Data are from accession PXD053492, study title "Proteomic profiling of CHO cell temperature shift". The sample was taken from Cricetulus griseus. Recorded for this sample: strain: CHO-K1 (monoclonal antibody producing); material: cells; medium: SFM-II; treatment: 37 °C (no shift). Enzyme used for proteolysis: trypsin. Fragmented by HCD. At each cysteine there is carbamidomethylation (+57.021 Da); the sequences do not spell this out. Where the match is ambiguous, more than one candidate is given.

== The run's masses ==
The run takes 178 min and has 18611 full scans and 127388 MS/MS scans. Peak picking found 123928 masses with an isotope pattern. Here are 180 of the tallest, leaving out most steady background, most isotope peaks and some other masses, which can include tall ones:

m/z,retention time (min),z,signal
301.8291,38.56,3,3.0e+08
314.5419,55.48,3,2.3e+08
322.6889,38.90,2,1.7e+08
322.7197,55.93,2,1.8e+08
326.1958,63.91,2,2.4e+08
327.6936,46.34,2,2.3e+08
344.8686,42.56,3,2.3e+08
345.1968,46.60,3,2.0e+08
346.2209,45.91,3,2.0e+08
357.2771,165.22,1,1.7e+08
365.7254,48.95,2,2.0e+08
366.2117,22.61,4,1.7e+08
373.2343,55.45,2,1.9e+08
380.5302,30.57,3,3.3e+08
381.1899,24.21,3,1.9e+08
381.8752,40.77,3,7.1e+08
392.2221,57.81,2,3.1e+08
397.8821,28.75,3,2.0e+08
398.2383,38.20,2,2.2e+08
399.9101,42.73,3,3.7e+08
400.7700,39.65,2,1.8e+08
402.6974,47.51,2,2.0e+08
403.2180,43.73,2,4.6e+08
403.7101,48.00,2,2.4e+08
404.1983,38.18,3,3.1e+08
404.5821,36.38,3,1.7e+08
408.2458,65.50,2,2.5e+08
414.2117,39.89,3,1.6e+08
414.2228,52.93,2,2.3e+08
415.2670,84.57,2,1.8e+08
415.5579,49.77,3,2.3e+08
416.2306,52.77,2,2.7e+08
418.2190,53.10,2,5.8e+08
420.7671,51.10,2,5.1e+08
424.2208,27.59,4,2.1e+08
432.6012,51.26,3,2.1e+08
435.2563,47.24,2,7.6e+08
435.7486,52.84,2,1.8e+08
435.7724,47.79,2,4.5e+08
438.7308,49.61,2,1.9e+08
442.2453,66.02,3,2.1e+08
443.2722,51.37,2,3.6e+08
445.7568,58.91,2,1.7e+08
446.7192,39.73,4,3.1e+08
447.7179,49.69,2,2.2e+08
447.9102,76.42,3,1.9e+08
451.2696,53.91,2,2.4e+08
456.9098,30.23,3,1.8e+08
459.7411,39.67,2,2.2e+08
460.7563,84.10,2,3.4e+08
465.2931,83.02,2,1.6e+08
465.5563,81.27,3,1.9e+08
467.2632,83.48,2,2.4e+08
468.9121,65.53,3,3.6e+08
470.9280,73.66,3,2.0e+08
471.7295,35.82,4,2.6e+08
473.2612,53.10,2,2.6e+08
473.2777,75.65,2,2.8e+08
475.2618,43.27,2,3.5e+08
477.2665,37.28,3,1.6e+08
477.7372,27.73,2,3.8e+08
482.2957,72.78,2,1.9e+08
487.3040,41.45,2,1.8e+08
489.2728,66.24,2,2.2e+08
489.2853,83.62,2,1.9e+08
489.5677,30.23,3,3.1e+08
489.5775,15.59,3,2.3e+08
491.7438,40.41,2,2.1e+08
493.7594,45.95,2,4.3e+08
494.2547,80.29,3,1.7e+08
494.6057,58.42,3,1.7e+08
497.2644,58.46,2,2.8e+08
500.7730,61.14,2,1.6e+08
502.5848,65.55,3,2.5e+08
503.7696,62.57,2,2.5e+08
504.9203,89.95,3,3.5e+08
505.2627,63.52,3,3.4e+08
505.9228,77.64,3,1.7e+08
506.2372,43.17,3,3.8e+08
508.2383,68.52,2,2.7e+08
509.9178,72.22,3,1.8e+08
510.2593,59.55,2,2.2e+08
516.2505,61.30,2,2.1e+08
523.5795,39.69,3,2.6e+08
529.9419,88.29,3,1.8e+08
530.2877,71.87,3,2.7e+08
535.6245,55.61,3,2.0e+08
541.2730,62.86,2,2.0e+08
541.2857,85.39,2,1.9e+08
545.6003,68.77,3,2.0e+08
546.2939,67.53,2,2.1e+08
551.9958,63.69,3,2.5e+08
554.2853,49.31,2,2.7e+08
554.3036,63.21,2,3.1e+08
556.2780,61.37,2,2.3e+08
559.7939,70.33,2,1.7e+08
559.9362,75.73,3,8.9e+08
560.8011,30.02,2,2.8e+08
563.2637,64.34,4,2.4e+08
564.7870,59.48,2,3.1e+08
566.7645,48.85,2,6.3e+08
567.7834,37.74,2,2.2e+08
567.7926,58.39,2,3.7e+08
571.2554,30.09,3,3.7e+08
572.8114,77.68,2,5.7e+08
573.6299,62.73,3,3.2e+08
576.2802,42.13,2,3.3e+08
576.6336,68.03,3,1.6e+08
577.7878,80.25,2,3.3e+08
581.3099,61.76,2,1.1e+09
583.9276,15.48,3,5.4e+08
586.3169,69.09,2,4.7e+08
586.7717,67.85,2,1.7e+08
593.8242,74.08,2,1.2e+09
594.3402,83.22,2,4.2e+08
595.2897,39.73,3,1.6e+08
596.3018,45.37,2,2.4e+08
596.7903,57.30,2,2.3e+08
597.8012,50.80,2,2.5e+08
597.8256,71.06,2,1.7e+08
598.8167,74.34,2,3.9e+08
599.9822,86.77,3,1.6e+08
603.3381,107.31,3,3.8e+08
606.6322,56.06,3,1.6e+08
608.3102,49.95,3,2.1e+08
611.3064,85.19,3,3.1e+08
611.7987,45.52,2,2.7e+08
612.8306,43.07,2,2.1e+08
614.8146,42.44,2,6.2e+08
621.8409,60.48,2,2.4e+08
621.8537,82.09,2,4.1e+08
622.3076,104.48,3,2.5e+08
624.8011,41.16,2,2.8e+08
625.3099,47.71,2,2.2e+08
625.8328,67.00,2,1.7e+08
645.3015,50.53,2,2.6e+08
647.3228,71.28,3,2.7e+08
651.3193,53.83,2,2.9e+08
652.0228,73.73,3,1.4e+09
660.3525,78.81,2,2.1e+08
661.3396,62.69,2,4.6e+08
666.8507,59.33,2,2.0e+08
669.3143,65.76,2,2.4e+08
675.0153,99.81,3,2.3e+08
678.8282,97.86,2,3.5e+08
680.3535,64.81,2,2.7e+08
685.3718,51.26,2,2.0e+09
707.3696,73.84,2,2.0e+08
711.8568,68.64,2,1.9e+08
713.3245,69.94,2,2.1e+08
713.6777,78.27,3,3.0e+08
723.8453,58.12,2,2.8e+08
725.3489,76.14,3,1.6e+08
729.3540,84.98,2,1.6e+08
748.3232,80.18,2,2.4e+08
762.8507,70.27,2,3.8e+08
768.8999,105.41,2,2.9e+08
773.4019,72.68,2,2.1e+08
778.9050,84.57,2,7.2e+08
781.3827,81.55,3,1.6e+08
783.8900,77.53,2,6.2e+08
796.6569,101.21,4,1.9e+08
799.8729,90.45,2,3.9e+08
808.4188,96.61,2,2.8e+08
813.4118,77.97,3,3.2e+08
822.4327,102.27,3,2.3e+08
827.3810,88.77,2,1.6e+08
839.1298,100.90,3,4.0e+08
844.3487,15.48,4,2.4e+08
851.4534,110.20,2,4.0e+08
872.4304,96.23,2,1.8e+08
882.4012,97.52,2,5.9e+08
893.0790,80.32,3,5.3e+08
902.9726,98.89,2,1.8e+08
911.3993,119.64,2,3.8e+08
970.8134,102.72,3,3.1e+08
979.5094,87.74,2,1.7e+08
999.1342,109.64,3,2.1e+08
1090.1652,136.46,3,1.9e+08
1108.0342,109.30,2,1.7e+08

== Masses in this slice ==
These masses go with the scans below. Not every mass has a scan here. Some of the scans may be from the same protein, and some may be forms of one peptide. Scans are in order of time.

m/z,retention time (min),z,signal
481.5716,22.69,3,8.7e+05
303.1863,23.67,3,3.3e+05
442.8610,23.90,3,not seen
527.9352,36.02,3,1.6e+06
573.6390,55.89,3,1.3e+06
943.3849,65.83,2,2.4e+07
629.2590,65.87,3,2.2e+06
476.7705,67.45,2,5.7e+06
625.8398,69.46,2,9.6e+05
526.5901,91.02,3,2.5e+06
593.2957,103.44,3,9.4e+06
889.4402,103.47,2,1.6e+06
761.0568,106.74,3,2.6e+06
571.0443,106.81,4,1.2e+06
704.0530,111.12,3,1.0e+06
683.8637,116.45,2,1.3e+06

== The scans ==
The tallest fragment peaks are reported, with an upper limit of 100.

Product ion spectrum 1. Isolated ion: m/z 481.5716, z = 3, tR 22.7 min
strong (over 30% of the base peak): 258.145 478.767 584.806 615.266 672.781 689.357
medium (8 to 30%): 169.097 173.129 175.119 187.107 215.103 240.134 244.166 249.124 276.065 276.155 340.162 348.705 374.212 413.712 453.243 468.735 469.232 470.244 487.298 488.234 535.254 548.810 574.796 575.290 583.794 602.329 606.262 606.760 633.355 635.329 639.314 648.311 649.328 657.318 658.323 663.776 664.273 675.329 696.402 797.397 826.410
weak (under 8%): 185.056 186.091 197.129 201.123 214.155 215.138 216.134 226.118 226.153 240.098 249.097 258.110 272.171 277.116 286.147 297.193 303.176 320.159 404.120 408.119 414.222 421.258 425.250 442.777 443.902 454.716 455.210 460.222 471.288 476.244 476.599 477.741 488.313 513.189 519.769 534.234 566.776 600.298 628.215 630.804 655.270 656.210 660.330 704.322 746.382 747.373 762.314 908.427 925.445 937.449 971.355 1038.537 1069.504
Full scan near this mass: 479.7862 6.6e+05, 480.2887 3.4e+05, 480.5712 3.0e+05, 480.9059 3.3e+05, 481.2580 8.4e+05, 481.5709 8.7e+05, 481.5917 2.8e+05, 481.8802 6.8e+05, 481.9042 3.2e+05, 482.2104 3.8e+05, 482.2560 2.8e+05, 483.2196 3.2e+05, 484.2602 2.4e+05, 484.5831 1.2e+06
Best match: FEQLQHQQQEK
Confidence in the match: confident, 99%
Next best: nothing close
Source protein: Actin cross-linking family 7 (Macf1, A0A9J7GP70)
Peak annotations: 249.124 is a2 | 258.145 is y2-18 | 276.155 is y2 | 277.116 is b2 | 454.716 is y7-17^2+ | 519.769 is y8^2+ | 574.796 is y9-18^2+ | 575.290 is y9-17^2+ | 583.794 is y9^2+ | 639.314 is y10-18^2+ | 648.311 is y10^2+ | 660.330 is y5 | 797.397 is y6 | 908.427 is y7-17 | 925.445 is y7 | 1038.537 is y8
Likely co-fragmented peptide: VDCDQHSDIAQR, 3+, precursor 481.88. Ions: 175.119 is y1 | 215.103 is b2 | 303.176 is y2 | 374.212 is y3 | 487.298 is y4 | 602.329 is y5 | 689.357 is y6 | 826.410 is y7 | 1069.504 is y9

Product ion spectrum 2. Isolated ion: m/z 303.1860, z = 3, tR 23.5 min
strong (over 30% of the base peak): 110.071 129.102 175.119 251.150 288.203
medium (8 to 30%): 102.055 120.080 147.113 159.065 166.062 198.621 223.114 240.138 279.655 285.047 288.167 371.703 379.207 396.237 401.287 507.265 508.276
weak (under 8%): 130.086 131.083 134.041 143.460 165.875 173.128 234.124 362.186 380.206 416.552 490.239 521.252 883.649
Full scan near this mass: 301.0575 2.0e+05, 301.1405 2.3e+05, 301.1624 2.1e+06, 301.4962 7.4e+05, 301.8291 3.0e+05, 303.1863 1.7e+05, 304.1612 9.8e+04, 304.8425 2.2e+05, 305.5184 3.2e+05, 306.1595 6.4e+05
Best match: IHQQIIR
Confidence in the match: confident, 98%
Next best: nothing close
Source protein: Actin cross-linking family 7 (Macf1, A0A9J7GP70)
Peak annotations: 110.071 is immonium H | 175.119 is y1 | 251.150 is b2 | 288.203 is y2 | 362.186 is b3-17 | 379.207 is b3 | 401.287 is y3 | 490.239 is b4-17 | 507.265 is b4

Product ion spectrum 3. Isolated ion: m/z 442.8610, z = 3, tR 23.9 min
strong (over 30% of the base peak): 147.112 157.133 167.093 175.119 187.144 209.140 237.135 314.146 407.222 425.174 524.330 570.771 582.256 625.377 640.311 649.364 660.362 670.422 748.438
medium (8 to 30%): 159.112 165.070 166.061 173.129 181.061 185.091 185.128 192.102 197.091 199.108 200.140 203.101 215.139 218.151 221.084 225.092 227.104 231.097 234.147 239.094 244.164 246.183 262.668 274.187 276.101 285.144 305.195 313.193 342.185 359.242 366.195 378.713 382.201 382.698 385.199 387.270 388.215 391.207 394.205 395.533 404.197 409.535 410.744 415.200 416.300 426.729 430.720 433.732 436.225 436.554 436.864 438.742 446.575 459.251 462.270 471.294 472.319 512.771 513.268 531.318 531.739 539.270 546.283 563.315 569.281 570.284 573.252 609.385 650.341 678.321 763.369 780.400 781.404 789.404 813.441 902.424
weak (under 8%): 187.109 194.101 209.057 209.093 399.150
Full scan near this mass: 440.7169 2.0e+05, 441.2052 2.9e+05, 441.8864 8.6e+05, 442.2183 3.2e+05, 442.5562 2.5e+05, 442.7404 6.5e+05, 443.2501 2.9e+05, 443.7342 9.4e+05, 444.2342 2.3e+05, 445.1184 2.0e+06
Best match: YTCDHSTSLSR
Confidence in the match: fairly confident, 90%
Next best: nothing close
Source protein: Actin cross-linking family 7 (Macf1, A0A9J7GP70)
Peak annotations: 175.119 is y1 | 385.199 is y7-18^2+ | 394.205 is y7^2+ | 436.864 is parent-18^3+ | 462.270 is y4 | 531.739 is y9^2+ | 546.283 is y5-17 | 563.315 is y5 | 573.252 is y10-18^2+ | 582.256 is y10^2+ | 650.341 is y6 | 902.424 is y8
Likely co-fragmented peptide: AGMTHIVR, 2+, precursor 442.74. Ions: 274.187 is y2 | 387.270 is y3 | 524.330 is y4 | 625.377 is y5 | 813.441 is y7

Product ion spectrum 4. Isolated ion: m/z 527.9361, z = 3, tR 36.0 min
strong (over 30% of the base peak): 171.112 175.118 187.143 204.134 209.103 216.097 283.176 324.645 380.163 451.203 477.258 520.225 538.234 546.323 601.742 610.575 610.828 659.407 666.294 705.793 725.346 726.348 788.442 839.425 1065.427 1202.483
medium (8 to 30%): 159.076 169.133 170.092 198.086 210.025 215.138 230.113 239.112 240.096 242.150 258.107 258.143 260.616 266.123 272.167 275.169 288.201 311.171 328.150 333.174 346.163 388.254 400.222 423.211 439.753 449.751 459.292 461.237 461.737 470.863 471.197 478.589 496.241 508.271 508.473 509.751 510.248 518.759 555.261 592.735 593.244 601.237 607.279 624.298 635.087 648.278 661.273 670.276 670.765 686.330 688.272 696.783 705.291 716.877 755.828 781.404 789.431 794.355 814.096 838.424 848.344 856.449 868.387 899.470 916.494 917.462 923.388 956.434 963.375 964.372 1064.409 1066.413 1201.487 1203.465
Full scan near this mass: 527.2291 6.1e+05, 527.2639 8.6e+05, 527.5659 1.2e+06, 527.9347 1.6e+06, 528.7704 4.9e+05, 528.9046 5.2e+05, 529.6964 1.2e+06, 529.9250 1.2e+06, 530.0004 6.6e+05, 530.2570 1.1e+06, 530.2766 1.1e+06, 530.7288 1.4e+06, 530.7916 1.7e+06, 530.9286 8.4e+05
Best match: HQGGASQQELSALQK
Confidence in the match: confident, 99%
Next best: nothing close
Source protein: Actin cross-linking family 7 (Macf1, A0A9J7GP70)
Peak annotations: 258.143 is y2-17 | 260.616 is b6-18^2+ | 266.123 is b2 | 275.169 is y2 | 324.645 is b7-18^2+ | 380.163 is b4 | 388.254 is y3 | 423.211 is a5 | 449.751 is y8-18^2+ | 451.203 is b5 | 459.292 is y4 | 520.225 is b6-18 | 538.234 is b6 | 546.323 is y5 | 648.278 is b7-18 | 659.407 is y6 | 666.294 is b7 | 788.442 is y7 | 794.355 is b8 | 899.470 is y8-17 | 916.494 is y8 | 923.388 is b9
Likely co-fragmented peptide: GGTLTQYEGK, 2+, precursor 527.26. Ions: 204.134 is y2 | 216.097 is b3 | 333.174 is y3 | 496.241 is y4 | 624.298 is y5 | 725.346 is y6 | 838.424 is y7

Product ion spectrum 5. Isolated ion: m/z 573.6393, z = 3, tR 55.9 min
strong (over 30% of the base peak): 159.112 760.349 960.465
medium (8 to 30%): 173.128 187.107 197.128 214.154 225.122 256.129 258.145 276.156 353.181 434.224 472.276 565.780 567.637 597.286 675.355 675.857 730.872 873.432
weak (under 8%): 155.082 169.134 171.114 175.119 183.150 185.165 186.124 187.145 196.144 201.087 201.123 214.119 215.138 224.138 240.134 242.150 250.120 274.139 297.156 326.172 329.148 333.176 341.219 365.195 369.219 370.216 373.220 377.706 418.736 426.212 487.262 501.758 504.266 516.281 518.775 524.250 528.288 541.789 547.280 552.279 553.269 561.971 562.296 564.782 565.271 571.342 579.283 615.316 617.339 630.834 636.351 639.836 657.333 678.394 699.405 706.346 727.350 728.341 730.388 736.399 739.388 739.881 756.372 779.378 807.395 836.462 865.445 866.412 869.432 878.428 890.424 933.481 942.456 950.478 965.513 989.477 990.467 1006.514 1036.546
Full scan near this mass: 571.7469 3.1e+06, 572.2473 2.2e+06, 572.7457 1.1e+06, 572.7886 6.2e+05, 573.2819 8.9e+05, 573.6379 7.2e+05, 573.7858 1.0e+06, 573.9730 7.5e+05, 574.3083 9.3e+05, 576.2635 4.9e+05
Best match: QLQAELAEHQVPVEK
Confidence in the match: confident, 99%
Next best: nothing close
Source protein: Actin cross-linking family 7 (Macf1, A0A9J7GP70)
Peak annotations: 214.154 is a2 | 224.138 is b2-18 | 225.122 is b2-17 | 242.150 is b2 | 258.145 is y2-18 | 276.156 is y2 | 326.172 is internal-PVE | 329.148 is internal-QAE | 353.181 is b3-17 | 365.195 is internal-HQV | 418.736 is y7^2+ | 472.276 is y4 | 501.758 is b9-18^2+ | 518.775 is y9^2+ | 552.279 is b5-18 | 565.780 is b10-18^2+ | 567.637 is parent-18^3+ | 571.342 is y5 | 615.316 is b11-18^2+ | 630.834 is y11-18^2+ | 639.836 is y11^2+ | 675.355 is y12^2+ | 675.857 is y12^2+ 13C | 699.405 is y6 | 730.388 is y13-18^2+ | 730.872 is y13-17^2+ | 736.399 is b7-18 | 739.388 is y13^2+ | 836.462 is y7 | 865.445 is b8-18 | 965.513 is y8 | 1036.546 is y9
Likely co-fragmented peptide: SVSLYYTGEK, 2+, precursor 573.78. Ions: 187.107 is b2 | 274.139 is b3 | 333.176 is y3 | 434.224 is y4 | 597.286 is y5 | 760.349 is y6 | 873.432 is y7 | 960.465 is y8

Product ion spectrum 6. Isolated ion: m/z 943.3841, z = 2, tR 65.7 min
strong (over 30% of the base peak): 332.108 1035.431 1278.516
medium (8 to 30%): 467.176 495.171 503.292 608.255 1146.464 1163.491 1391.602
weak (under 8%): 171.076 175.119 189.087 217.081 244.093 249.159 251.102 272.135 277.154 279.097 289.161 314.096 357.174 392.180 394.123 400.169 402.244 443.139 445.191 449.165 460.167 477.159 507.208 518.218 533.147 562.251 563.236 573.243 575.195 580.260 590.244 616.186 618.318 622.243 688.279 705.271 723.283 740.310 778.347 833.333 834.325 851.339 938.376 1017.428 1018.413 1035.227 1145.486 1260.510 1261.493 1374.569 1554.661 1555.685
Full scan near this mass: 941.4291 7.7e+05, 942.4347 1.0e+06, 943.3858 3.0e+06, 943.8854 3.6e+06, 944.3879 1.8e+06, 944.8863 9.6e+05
Best match: TDDYLDQPCCDTINR
Confidence in the match: confident, 99%
Next best: nothing close
Source protein: Rab GDP dissociation inhibitor (Gdi2, G3GR73)
Peak annotations: 175.119 is y1 | 189.087 is a2 | 217.081 is b2 | 244.093 is internal-DQ | 249.159 is internal-YL-28 | 251.102 is internal-DY-28 | 272.135 is y2-17 | 277.154 is internal-YL | 279.097 is internal-DY | 289.161 is y2 | 314.096 is b3-18 | 332.108 is b3 | 357.174 is internal-LDQ | 392.180 is internal-DYL | 394.123 is internal-DDY | 402.244 is y3 | 467.176 is a4 | 477.159 is b4-18 | 495.171 is b4 | 503.292 is y4 | 507.208 is internal-DDYL | 518.218 is y8^2+ | 533.147 is internal-PCCD | 573.243 is y9-18^2+ | 580.260 is a5 | 590.244 is b5-18 | 608.255 is b5 | 618.318 is y5 | 705.271 is b6-18 | 723.283 is b6 | 778.347 is y6 | 833.333 is b7-18 | 851.339 is b7 | 938.376 is y7 | 1017.428 is y8-18 | 1018.413 is y8-17 | 1035.431 is y8 | 1145.486 is y9-18 | 1146.464 is y9-17 | 1163.491 is y9 | 1260.510 is y10-18 | 1261.493 is y10-17 | 1278.516 is y10 | 1374.569 is y11-17 | 1391.602 is y11 | 1554.661 is y12

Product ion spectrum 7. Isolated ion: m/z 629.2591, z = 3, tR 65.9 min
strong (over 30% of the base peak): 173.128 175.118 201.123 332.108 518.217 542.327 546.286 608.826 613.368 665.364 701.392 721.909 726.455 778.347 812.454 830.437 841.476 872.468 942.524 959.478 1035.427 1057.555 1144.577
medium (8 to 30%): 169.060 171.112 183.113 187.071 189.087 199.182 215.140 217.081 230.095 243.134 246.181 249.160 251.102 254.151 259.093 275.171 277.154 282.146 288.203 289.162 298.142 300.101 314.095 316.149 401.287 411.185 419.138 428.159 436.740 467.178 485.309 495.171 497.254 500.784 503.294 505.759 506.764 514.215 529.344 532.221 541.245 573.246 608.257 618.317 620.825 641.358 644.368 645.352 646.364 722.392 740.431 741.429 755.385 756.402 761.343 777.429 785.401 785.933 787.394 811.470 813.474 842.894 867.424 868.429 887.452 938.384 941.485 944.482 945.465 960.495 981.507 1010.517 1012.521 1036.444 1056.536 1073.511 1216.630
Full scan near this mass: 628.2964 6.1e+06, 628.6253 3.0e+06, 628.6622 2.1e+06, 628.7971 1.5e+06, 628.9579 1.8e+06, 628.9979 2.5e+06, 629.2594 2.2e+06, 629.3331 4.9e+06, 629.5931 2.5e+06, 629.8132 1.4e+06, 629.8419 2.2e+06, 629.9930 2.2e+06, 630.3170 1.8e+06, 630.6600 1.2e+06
The same neutral mass as scan 6, in a different charge state and at about the same time. Recurring here: scan 6's y1, y2, y4, y5, y6, y7, y8 and y8^2+.
Best match: TDDYLDQPCCDTINR
Confidence in the match: confident, 99%
Next best: nothing close
Source protein: Rab GDP dissociation inhibitor (Gdi2, G3GR73)
Peak annotations: 175.118 is y1 | 189.087 is a2 | 217.081 is b2 | 289.162 is y2 | 314.095 is b3-18 | 332.108 is b3 | 467.178 is a4 | 495.171 is b4 | 503.294 is y4 | 518.217 is y8^2+ | 573.246 is y9-18^2+ | 608.257 is b5 | 618.317 is y5 | 778.347 is y6 | 938.384 is y7 | 1035.427 is y8
Likely co-fragmented peptide: LRELEVAEGGGQVELER, 3+, precursor 628.66. Ions: 546.286 is y4 | 641.358 is b5 | 645.352 is y5 | 740.431 is b6 | 811.470 is b7 | 830.437 is y7 | 887.452 is y8 | 944.482 is y9

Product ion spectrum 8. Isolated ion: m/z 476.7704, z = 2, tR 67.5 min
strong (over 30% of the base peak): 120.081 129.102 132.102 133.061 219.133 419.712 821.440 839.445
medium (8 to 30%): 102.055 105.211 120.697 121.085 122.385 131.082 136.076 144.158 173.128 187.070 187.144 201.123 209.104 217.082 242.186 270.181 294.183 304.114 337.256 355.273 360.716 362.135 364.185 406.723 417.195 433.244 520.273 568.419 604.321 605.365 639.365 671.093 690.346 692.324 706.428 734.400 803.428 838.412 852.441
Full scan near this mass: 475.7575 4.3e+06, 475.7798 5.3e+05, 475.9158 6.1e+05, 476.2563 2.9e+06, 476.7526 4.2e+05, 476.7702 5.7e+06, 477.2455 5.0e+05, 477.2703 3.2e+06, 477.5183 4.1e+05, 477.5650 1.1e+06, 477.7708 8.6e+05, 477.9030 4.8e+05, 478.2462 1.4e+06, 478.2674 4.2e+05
Best match: IKLYSESL
Confidence in the match: confident, 99%
Next best: nothing close
Source protein: Rab GDP dissociation inhibitor (Gdi2, G3GR73)
Peak annotations: 102.055 is immonium E | 132.102 is y1 | 136.076 is immonium Y | 201.123 is y2-18 | 219.133 is y2 | 242.186 is b2 | 294.183 is b5-18^2+ | 304.114 is internal-SES | 337.256 is b3-18 | 355.273 is b3 | 364.185 is internal-LYS | 417.195 is y4-18 | 605.365 is b5 | 734.400 is b6 | 803.428 is b7-18 | 821.440 is b7 | 839.445 is y7

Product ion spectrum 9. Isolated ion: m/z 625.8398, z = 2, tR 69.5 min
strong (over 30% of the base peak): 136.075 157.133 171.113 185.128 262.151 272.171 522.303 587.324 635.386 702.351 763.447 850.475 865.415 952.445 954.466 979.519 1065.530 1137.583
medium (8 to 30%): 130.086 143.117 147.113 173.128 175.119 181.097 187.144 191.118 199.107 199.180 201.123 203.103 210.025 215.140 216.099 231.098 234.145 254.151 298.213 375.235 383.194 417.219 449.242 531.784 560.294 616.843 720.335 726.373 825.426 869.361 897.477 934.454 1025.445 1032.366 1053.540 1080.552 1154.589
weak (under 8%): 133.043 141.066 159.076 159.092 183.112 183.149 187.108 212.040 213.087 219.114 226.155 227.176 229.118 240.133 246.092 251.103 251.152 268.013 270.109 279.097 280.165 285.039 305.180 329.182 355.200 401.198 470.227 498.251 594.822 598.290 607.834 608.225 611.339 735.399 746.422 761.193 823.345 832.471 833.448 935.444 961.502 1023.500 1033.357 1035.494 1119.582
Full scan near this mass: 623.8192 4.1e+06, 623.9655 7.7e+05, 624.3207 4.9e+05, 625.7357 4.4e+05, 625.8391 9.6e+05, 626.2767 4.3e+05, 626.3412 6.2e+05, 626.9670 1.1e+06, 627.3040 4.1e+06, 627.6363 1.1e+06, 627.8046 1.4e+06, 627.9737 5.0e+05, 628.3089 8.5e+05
Best match: LGTESQIFISR
Confidence in the match: confident, 99%
Next best: nothing close
Source protein: Rab GDP dissociation inhibitor (Gdi2, G3GR73)
Peak annotations: 143.117 is a2 | 171.113 is b2 | 175.119 is y1 | 254.151 is b3-18 | 262.151 is y2 | 329.182 is internal-SQI | 375.235 is y3 | 383.194 is b4-18 | 401.198 is b4 | 470.227 is b5-18 | 522.303 is y4 | 531.784 is y9-18^2+ | 560.294 is y10-18^2+ | 635.386 is y5 | 746.422 is y6-17 | 763.447 is y6 | 832.471 is y7-18 | 833.448 is y7-17 | 850.475 is y7 | 961.502 is y8-18 | 979.519 is y8 | 1119.582 is y10-18 | 1137.583 is y10

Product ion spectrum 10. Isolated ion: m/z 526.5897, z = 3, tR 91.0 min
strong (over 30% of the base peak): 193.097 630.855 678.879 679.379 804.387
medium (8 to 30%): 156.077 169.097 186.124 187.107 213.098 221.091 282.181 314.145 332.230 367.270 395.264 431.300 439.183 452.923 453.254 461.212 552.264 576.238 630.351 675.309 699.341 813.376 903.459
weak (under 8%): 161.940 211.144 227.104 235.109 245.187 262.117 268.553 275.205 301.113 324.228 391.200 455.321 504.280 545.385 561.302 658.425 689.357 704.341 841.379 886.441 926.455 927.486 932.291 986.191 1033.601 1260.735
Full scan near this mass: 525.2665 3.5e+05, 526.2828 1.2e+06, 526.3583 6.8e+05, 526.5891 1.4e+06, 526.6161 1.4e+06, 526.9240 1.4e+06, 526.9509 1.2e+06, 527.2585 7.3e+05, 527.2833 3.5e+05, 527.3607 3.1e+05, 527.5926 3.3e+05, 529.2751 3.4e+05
Best match: KFDLGQDVVDFTGH
Confidence in the match: confident, 99%
Next best: nothing close
Source protein: Rab GDP dissociation inhibitor (Gdi2, G3GR73)
Peak annotations: 156.077 is y1 | 213.098 is y2 | 301.113 is internal-GQD | 314.145 is y3 | 391.200 is b3 | 461.212 is y4 | 504.280 is b4 | 561.302 is b5 | 576.238 is y5 | 675.309 is y6 | 689.357 is b6 | 804.387 is b7 | 903.459 is b8

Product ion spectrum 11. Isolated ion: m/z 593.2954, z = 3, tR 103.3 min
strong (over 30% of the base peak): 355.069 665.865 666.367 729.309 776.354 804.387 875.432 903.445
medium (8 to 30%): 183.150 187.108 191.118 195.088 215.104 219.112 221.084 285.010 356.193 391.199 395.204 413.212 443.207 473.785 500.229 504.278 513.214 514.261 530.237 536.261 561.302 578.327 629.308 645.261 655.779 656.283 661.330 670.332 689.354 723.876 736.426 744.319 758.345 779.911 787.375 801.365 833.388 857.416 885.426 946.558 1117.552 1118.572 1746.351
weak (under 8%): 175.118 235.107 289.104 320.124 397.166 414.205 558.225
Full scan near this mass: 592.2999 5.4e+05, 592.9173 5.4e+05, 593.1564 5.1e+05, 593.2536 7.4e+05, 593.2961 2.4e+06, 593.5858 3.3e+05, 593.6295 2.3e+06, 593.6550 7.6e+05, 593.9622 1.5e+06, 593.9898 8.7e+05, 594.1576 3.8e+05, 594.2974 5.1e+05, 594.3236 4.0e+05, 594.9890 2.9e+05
Compared with scan 10, this peptide measures about 200.12 Da heavier. The peaks in common include scan 10's b3, b4, b5, b6, b7 and b8. Shifted by that mass: that scan's y1 to 356.193 (y3 here), y2 to 413.212 (y4 here), y3 to 514.261 (y5 here), y4 to 661.330 (y6 here), y5 to 776.354 (y7 here).
Best match: KFDLGQDVVDFTGHSL
Confidence in the match: confident, 99%
Next best: nothing close
Source protein: Rab GDP dissociation inhibitor (Gdi2, G3GR73)
Peak annotations: 187.108 is internal-DV-28 | 195.088 is internal-GH | 215.104 is internal-DV | 356.193 is y3 | 391.199 is b3 | 395.204 is y4-18 | 413.212 is y4 | 504.278 is b4 | 514.261 is y5 | 536.261 is y10-18^2+ | 561.302 is b5 | 661.330 is y6 | 689.354 is b6 | 758.345 is y7-18 | 776.354 is y7 | 804.387 is b7 | 857.416 is y8-18 | 875.432 is y8 | 903.445 is b8 | 1117.552 is b10

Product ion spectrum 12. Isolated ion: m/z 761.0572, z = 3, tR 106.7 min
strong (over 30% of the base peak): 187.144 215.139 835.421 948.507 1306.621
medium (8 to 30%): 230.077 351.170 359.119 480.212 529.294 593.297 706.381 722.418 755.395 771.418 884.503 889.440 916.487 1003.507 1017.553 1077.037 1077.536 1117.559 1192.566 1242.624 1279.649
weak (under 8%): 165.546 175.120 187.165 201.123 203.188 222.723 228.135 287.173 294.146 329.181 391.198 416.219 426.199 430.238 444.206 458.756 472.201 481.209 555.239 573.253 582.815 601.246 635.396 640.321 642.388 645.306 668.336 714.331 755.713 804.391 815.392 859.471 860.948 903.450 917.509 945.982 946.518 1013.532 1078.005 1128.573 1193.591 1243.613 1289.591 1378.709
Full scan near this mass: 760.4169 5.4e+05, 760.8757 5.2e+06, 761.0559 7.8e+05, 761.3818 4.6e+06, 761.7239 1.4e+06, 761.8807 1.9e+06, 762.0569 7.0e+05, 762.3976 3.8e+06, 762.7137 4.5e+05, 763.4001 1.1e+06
Compared with scan 11, the neutral mass is about 503.29 Da heavier. Recurring here: scan 11's b3, b7, b8 and b10. Moved by the same mass: that scan's y3 to 859.471 (y7 here), y4 to 916.487 (y8 here), y5 to 1017.553 (y9 here), y7 to 1279.649 (y11 here), y8 to 1378.709 (y12 here).
Best match: KFDLGQDVVDFTGHSLALYR
Confidence in the match: confident, 99%
Next best: nothing close
Source protein: Rab GDP dissociation inhibitor (Gdi2, G3GR73)
Peak annotations: 175.120 is y1 | 391.198 is b3 | 430.238 is y7^2+ | 458.756 is y8^2+ | 582.815 is y10^2+ | 635.396 is y5 | 640.321 is y11^2+ | 722.418 is y6 | 755.395 is parent-17^3+ | 804.391 is b7 | 815.392 is b15-17^2+ | 859.471 is y7 | 860.948 is y15^2+ | 889.440 is y16^2+ | 903.450 is b8 | 916.487 is y8 | 945.982 is y17^2+ | 1003.507 is y18^2+ | 1017.553 is y9 | 1077.037 is y19^2+ | 1117.559 is b10 | 1279.649 is y11 | 1378.709 is y12
Likely co-fragmented peptide: TLNDELEIIEGM[Oxidation]K, 2+, precursor 760.88. Ions: 215.139 is b2 | 294.146 is y2 | 329.181 is b3 | 351.170 is y3 | 444.206 is b4 | 480.212 is y4 | 573.253 is b5 | 593.297 is y5 | 706.381 is y6 | 835.421 is y7 | 948.507 is y8 | 1306.621 is y11

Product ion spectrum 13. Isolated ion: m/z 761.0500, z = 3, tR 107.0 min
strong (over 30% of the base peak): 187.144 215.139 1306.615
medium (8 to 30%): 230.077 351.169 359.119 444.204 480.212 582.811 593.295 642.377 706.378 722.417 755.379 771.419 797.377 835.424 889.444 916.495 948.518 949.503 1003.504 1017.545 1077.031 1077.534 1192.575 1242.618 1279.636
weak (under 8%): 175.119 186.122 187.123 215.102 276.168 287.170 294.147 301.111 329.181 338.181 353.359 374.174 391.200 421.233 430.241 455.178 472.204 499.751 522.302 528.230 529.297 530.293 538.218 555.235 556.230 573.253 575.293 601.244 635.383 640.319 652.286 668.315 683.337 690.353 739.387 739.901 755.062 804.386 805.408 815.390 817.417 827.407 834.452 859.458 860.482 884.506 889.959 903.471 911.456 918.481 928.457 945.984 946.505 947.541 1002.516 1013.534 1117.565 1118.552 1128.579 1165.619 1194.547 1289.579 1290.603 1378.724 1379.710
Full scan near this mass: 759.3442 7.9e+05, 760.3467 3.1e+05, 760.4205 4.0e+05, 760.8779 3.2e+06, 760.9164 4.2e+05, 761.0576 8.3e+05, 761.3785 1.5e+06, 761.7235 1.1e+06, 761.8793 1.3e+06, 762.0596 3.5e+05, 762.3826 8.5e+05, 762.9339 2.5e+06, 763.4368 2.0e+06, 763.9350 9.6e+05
Same precursor as scan 12 and at about the same time. Shared peaks include that scan's y10^2+, y11, y11^2+, y12, y16^2+, y17^2+, y18^2+ and y19^2+.
Best match: KFDLGQDVVDFTGHSLALYR
Confidence in the match: fairly confident, 90%
Next best: nothing close
Source protein: Rab GDP dissociation inhibitor (Gdi2, G3GR73)
Peak annotations: 175.119 is y1 | 276.168 is b2 | 301.111 is internal-GQD | 338.181 is y2 | 374.174 is b3-17 | 391.200 is b3 | 421.233 is y7-18^2+ | 430.241 is y7^2+ | 522.302 is y4 | 582.811 is y10^2+ | 635.383 is y5 | 640.319 is y11^2+ | 683.337 is b12^2+ | 722.417 is y6 | 739.387 is y13^2+ | 755.062 is parent-18^3+ | 755.379 is parent-17^3+ | 804.386 is b7 | 815.390 is b15-17^2+ | 889.444 is y16^2+ | 916.495 is y8 | 945.984 is y17^2+ | 1002.516 is b9 | 1003.504 is y18^2+ | 1017.545 is y9 | 1077.031 is y19^2+ | 1077.534 is y19^2+ 13C | 1117.565 is b10 | 1279.636 is y11 | 1378.724 is y12
Likely co-fragmented peptide: TLNDELEIIEGM[Oxidation]K, 2+, precursor 760.88. Ions: 215.139 is b2 | 294.147 is y2 | 329.181 is b3 | 351.169 is y3 | 444.204 is b4 | 480.212 is y4 | 573.253 is b5 | 593.295 is y5 | 706.378 is y6 | 835.424 is y7 | 928.457 is b8 | 1192.575 is y10 | 1306.615 is y11

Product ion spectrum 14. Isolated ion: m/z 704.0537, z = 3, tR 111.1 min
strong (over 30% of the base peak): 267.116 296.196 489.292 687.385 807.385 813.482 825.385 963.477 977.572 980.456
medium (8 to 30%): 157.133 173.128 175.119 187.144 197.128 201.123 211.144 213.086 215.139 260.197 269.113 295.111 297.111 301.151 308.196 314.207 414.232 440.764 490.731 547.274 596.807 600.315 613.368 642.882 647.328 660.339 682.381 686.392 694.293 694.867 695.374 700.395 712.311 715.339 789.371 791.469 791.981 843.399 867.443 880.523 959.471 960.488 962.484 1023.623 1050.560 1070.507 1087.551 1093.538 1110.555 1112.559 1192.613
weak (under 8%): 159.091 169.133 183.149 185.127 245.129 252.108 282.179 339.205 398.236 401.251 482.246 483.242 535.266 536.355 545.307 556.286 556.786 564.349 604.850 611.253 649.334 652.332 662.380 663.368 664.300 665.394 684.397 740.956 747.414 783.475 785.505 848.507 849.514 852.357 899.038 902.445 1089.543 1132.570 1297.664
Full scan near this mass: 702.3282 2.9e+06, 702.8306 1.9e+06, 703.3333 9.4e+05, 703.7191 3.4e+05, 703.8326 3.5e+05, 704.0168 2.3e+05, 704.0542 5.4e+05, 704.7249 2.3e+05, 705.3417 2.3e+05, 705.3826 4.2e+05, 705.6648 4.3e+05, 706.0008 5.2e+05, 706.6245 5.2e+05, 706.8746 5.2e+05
Best match: RLETVTLPLQGLEDLAADR
Confidence in the match: confident, 99%
Next best: nothing close
Source protein: Actin cross-linking family 7 (Macf1, A0A9J7GP70)
Peak annotations: 175.119 is y1 | 398.236 is b7-18^2+ | 535.266 is y10-18^2+ | 545.307 is y5 | 604.850 is b11^2+ | 649.334 is y12^2+ | 660.339 is y6 | 682.381 is b6-18 | 700.395 is b6 | 747.414 is y14-18^2+ | 789.371 is y7 | 813.482 is b7 | 902.445 is y8 | 959.471 is y9 | 1023.623 is b9 | 1070.507 is y10-17 | 1087.551 is y10 | 1297.664 is y12
Likely co-fragmented peptide: NHMDITIPPLPPVAPEVLR, 3+, precursor 703.72. Ions: 252.108 is b2 | 613.368 is y5 | 684.397 is y6 | 712.311 is b6 | 783.475 is y7 | 825.385 is b7 | 880.523 is y8 | 977.572 is y9

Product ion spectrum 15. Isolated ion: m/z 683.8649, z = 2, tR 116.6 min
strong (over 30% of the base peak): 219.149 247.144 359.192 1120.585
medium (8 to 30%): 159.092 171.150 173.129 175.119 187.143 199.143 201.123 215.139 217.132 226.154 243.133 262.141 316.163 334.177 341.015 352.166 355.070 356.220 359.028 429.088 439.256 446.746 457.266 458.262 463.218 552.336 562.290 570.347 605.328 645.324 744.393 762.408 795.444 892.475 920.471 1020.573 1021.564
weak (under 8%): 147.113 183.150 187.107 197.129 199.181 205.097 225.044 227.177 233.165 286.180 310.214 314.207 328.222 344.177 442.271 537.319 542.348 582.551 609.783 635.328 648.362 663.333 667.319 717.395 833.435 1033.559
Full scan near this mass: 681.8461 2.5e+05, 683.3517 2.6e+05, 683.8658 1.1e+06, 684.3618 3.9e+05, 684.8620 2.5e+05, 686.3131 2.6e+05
Best match: FVSISDLFVPKD
Confidence in the match: confident, 99%
Next best: nothing close
Source protein: Rab GDP dissociation inhibitor (Gdi2, G3GR73)
Peak annotations: 173.129 is internal-SI-28 | 187.107 is internal-VS | 197.129 is internal-VP | 201.123 is internal-SI | 219.149 is a2 | 226.154 is internal-PK | 247.144 is b2 | 262.141 is y2 | 316.163 is b3-18 | 334.177 is b3 | 359.192 is y3 | 458.262 is y4 | 463.218 is internal-SDLF | 605.328 is y5 | 744.393 is b7-18 | 762.408 is b7 | 833.435 is y7 | 920.471 is y8 | 1033.559 is y9 | 1120.585 is y10

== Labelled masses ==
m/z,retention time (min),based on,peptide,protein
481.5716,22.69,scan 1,FEQLQHQQQEK,Macf1
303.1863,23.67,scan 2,IHQQIIR,Macf1
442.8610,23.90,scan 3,YTCDHSTSLSR,Macf1
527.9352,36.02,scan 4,HQGGASQQELSALQK,Macf1
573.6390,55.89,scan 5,QLQAELAEHQVPVEK,Macf1
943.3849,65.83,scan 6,TDDYLDQPCCDTINR,Gdi2
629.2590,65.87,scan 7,TDDYLDQPCCDTINR,Gdi2
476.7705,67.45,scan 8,IKLYSESL,Gdi2
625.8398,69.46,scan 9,LGTESQIFISR,Gdi2
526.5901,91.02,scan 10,KFDLGQDVVDFTGH,Gdi2
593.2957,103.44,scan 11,KFDLGQDVVDFTGHSL,Gdi2
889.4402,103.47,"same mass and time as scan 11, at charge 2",KFDLGQDVVDFTGHSL,Gdi2
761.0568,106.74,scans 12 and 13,KFDLGQDVVDFTGHSLALYR,Gdi2
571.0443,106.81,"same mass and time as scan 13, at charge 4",KFDLGQDVVDFTGHSLALYR,Gdi2
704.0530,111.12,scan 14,RLETVTLPLQGLEDLAADR,Macf1
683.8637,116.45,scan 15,FVSISDLFVPKD,Gdi2

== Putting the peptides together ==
- Scans 1, 2, 3, 4, 5 and 14: 6 peptides of Actin cross-linking family 7 (Macf1, A0A9J7GP70). These scans cover residues 813-823, 3601-3615, 4006-4020, 4162-4172, 4731-4749 and 5449-5455 of its 7463 residues.
- Scans 6, 7, 8, 9, 10, 11, 12, 13 and 15: 7 peptides of Rab GDP dissociation inhibitor (Gdi2, G3GR73). These scans cover residues 174-216 and 380-402 of its 445 residues.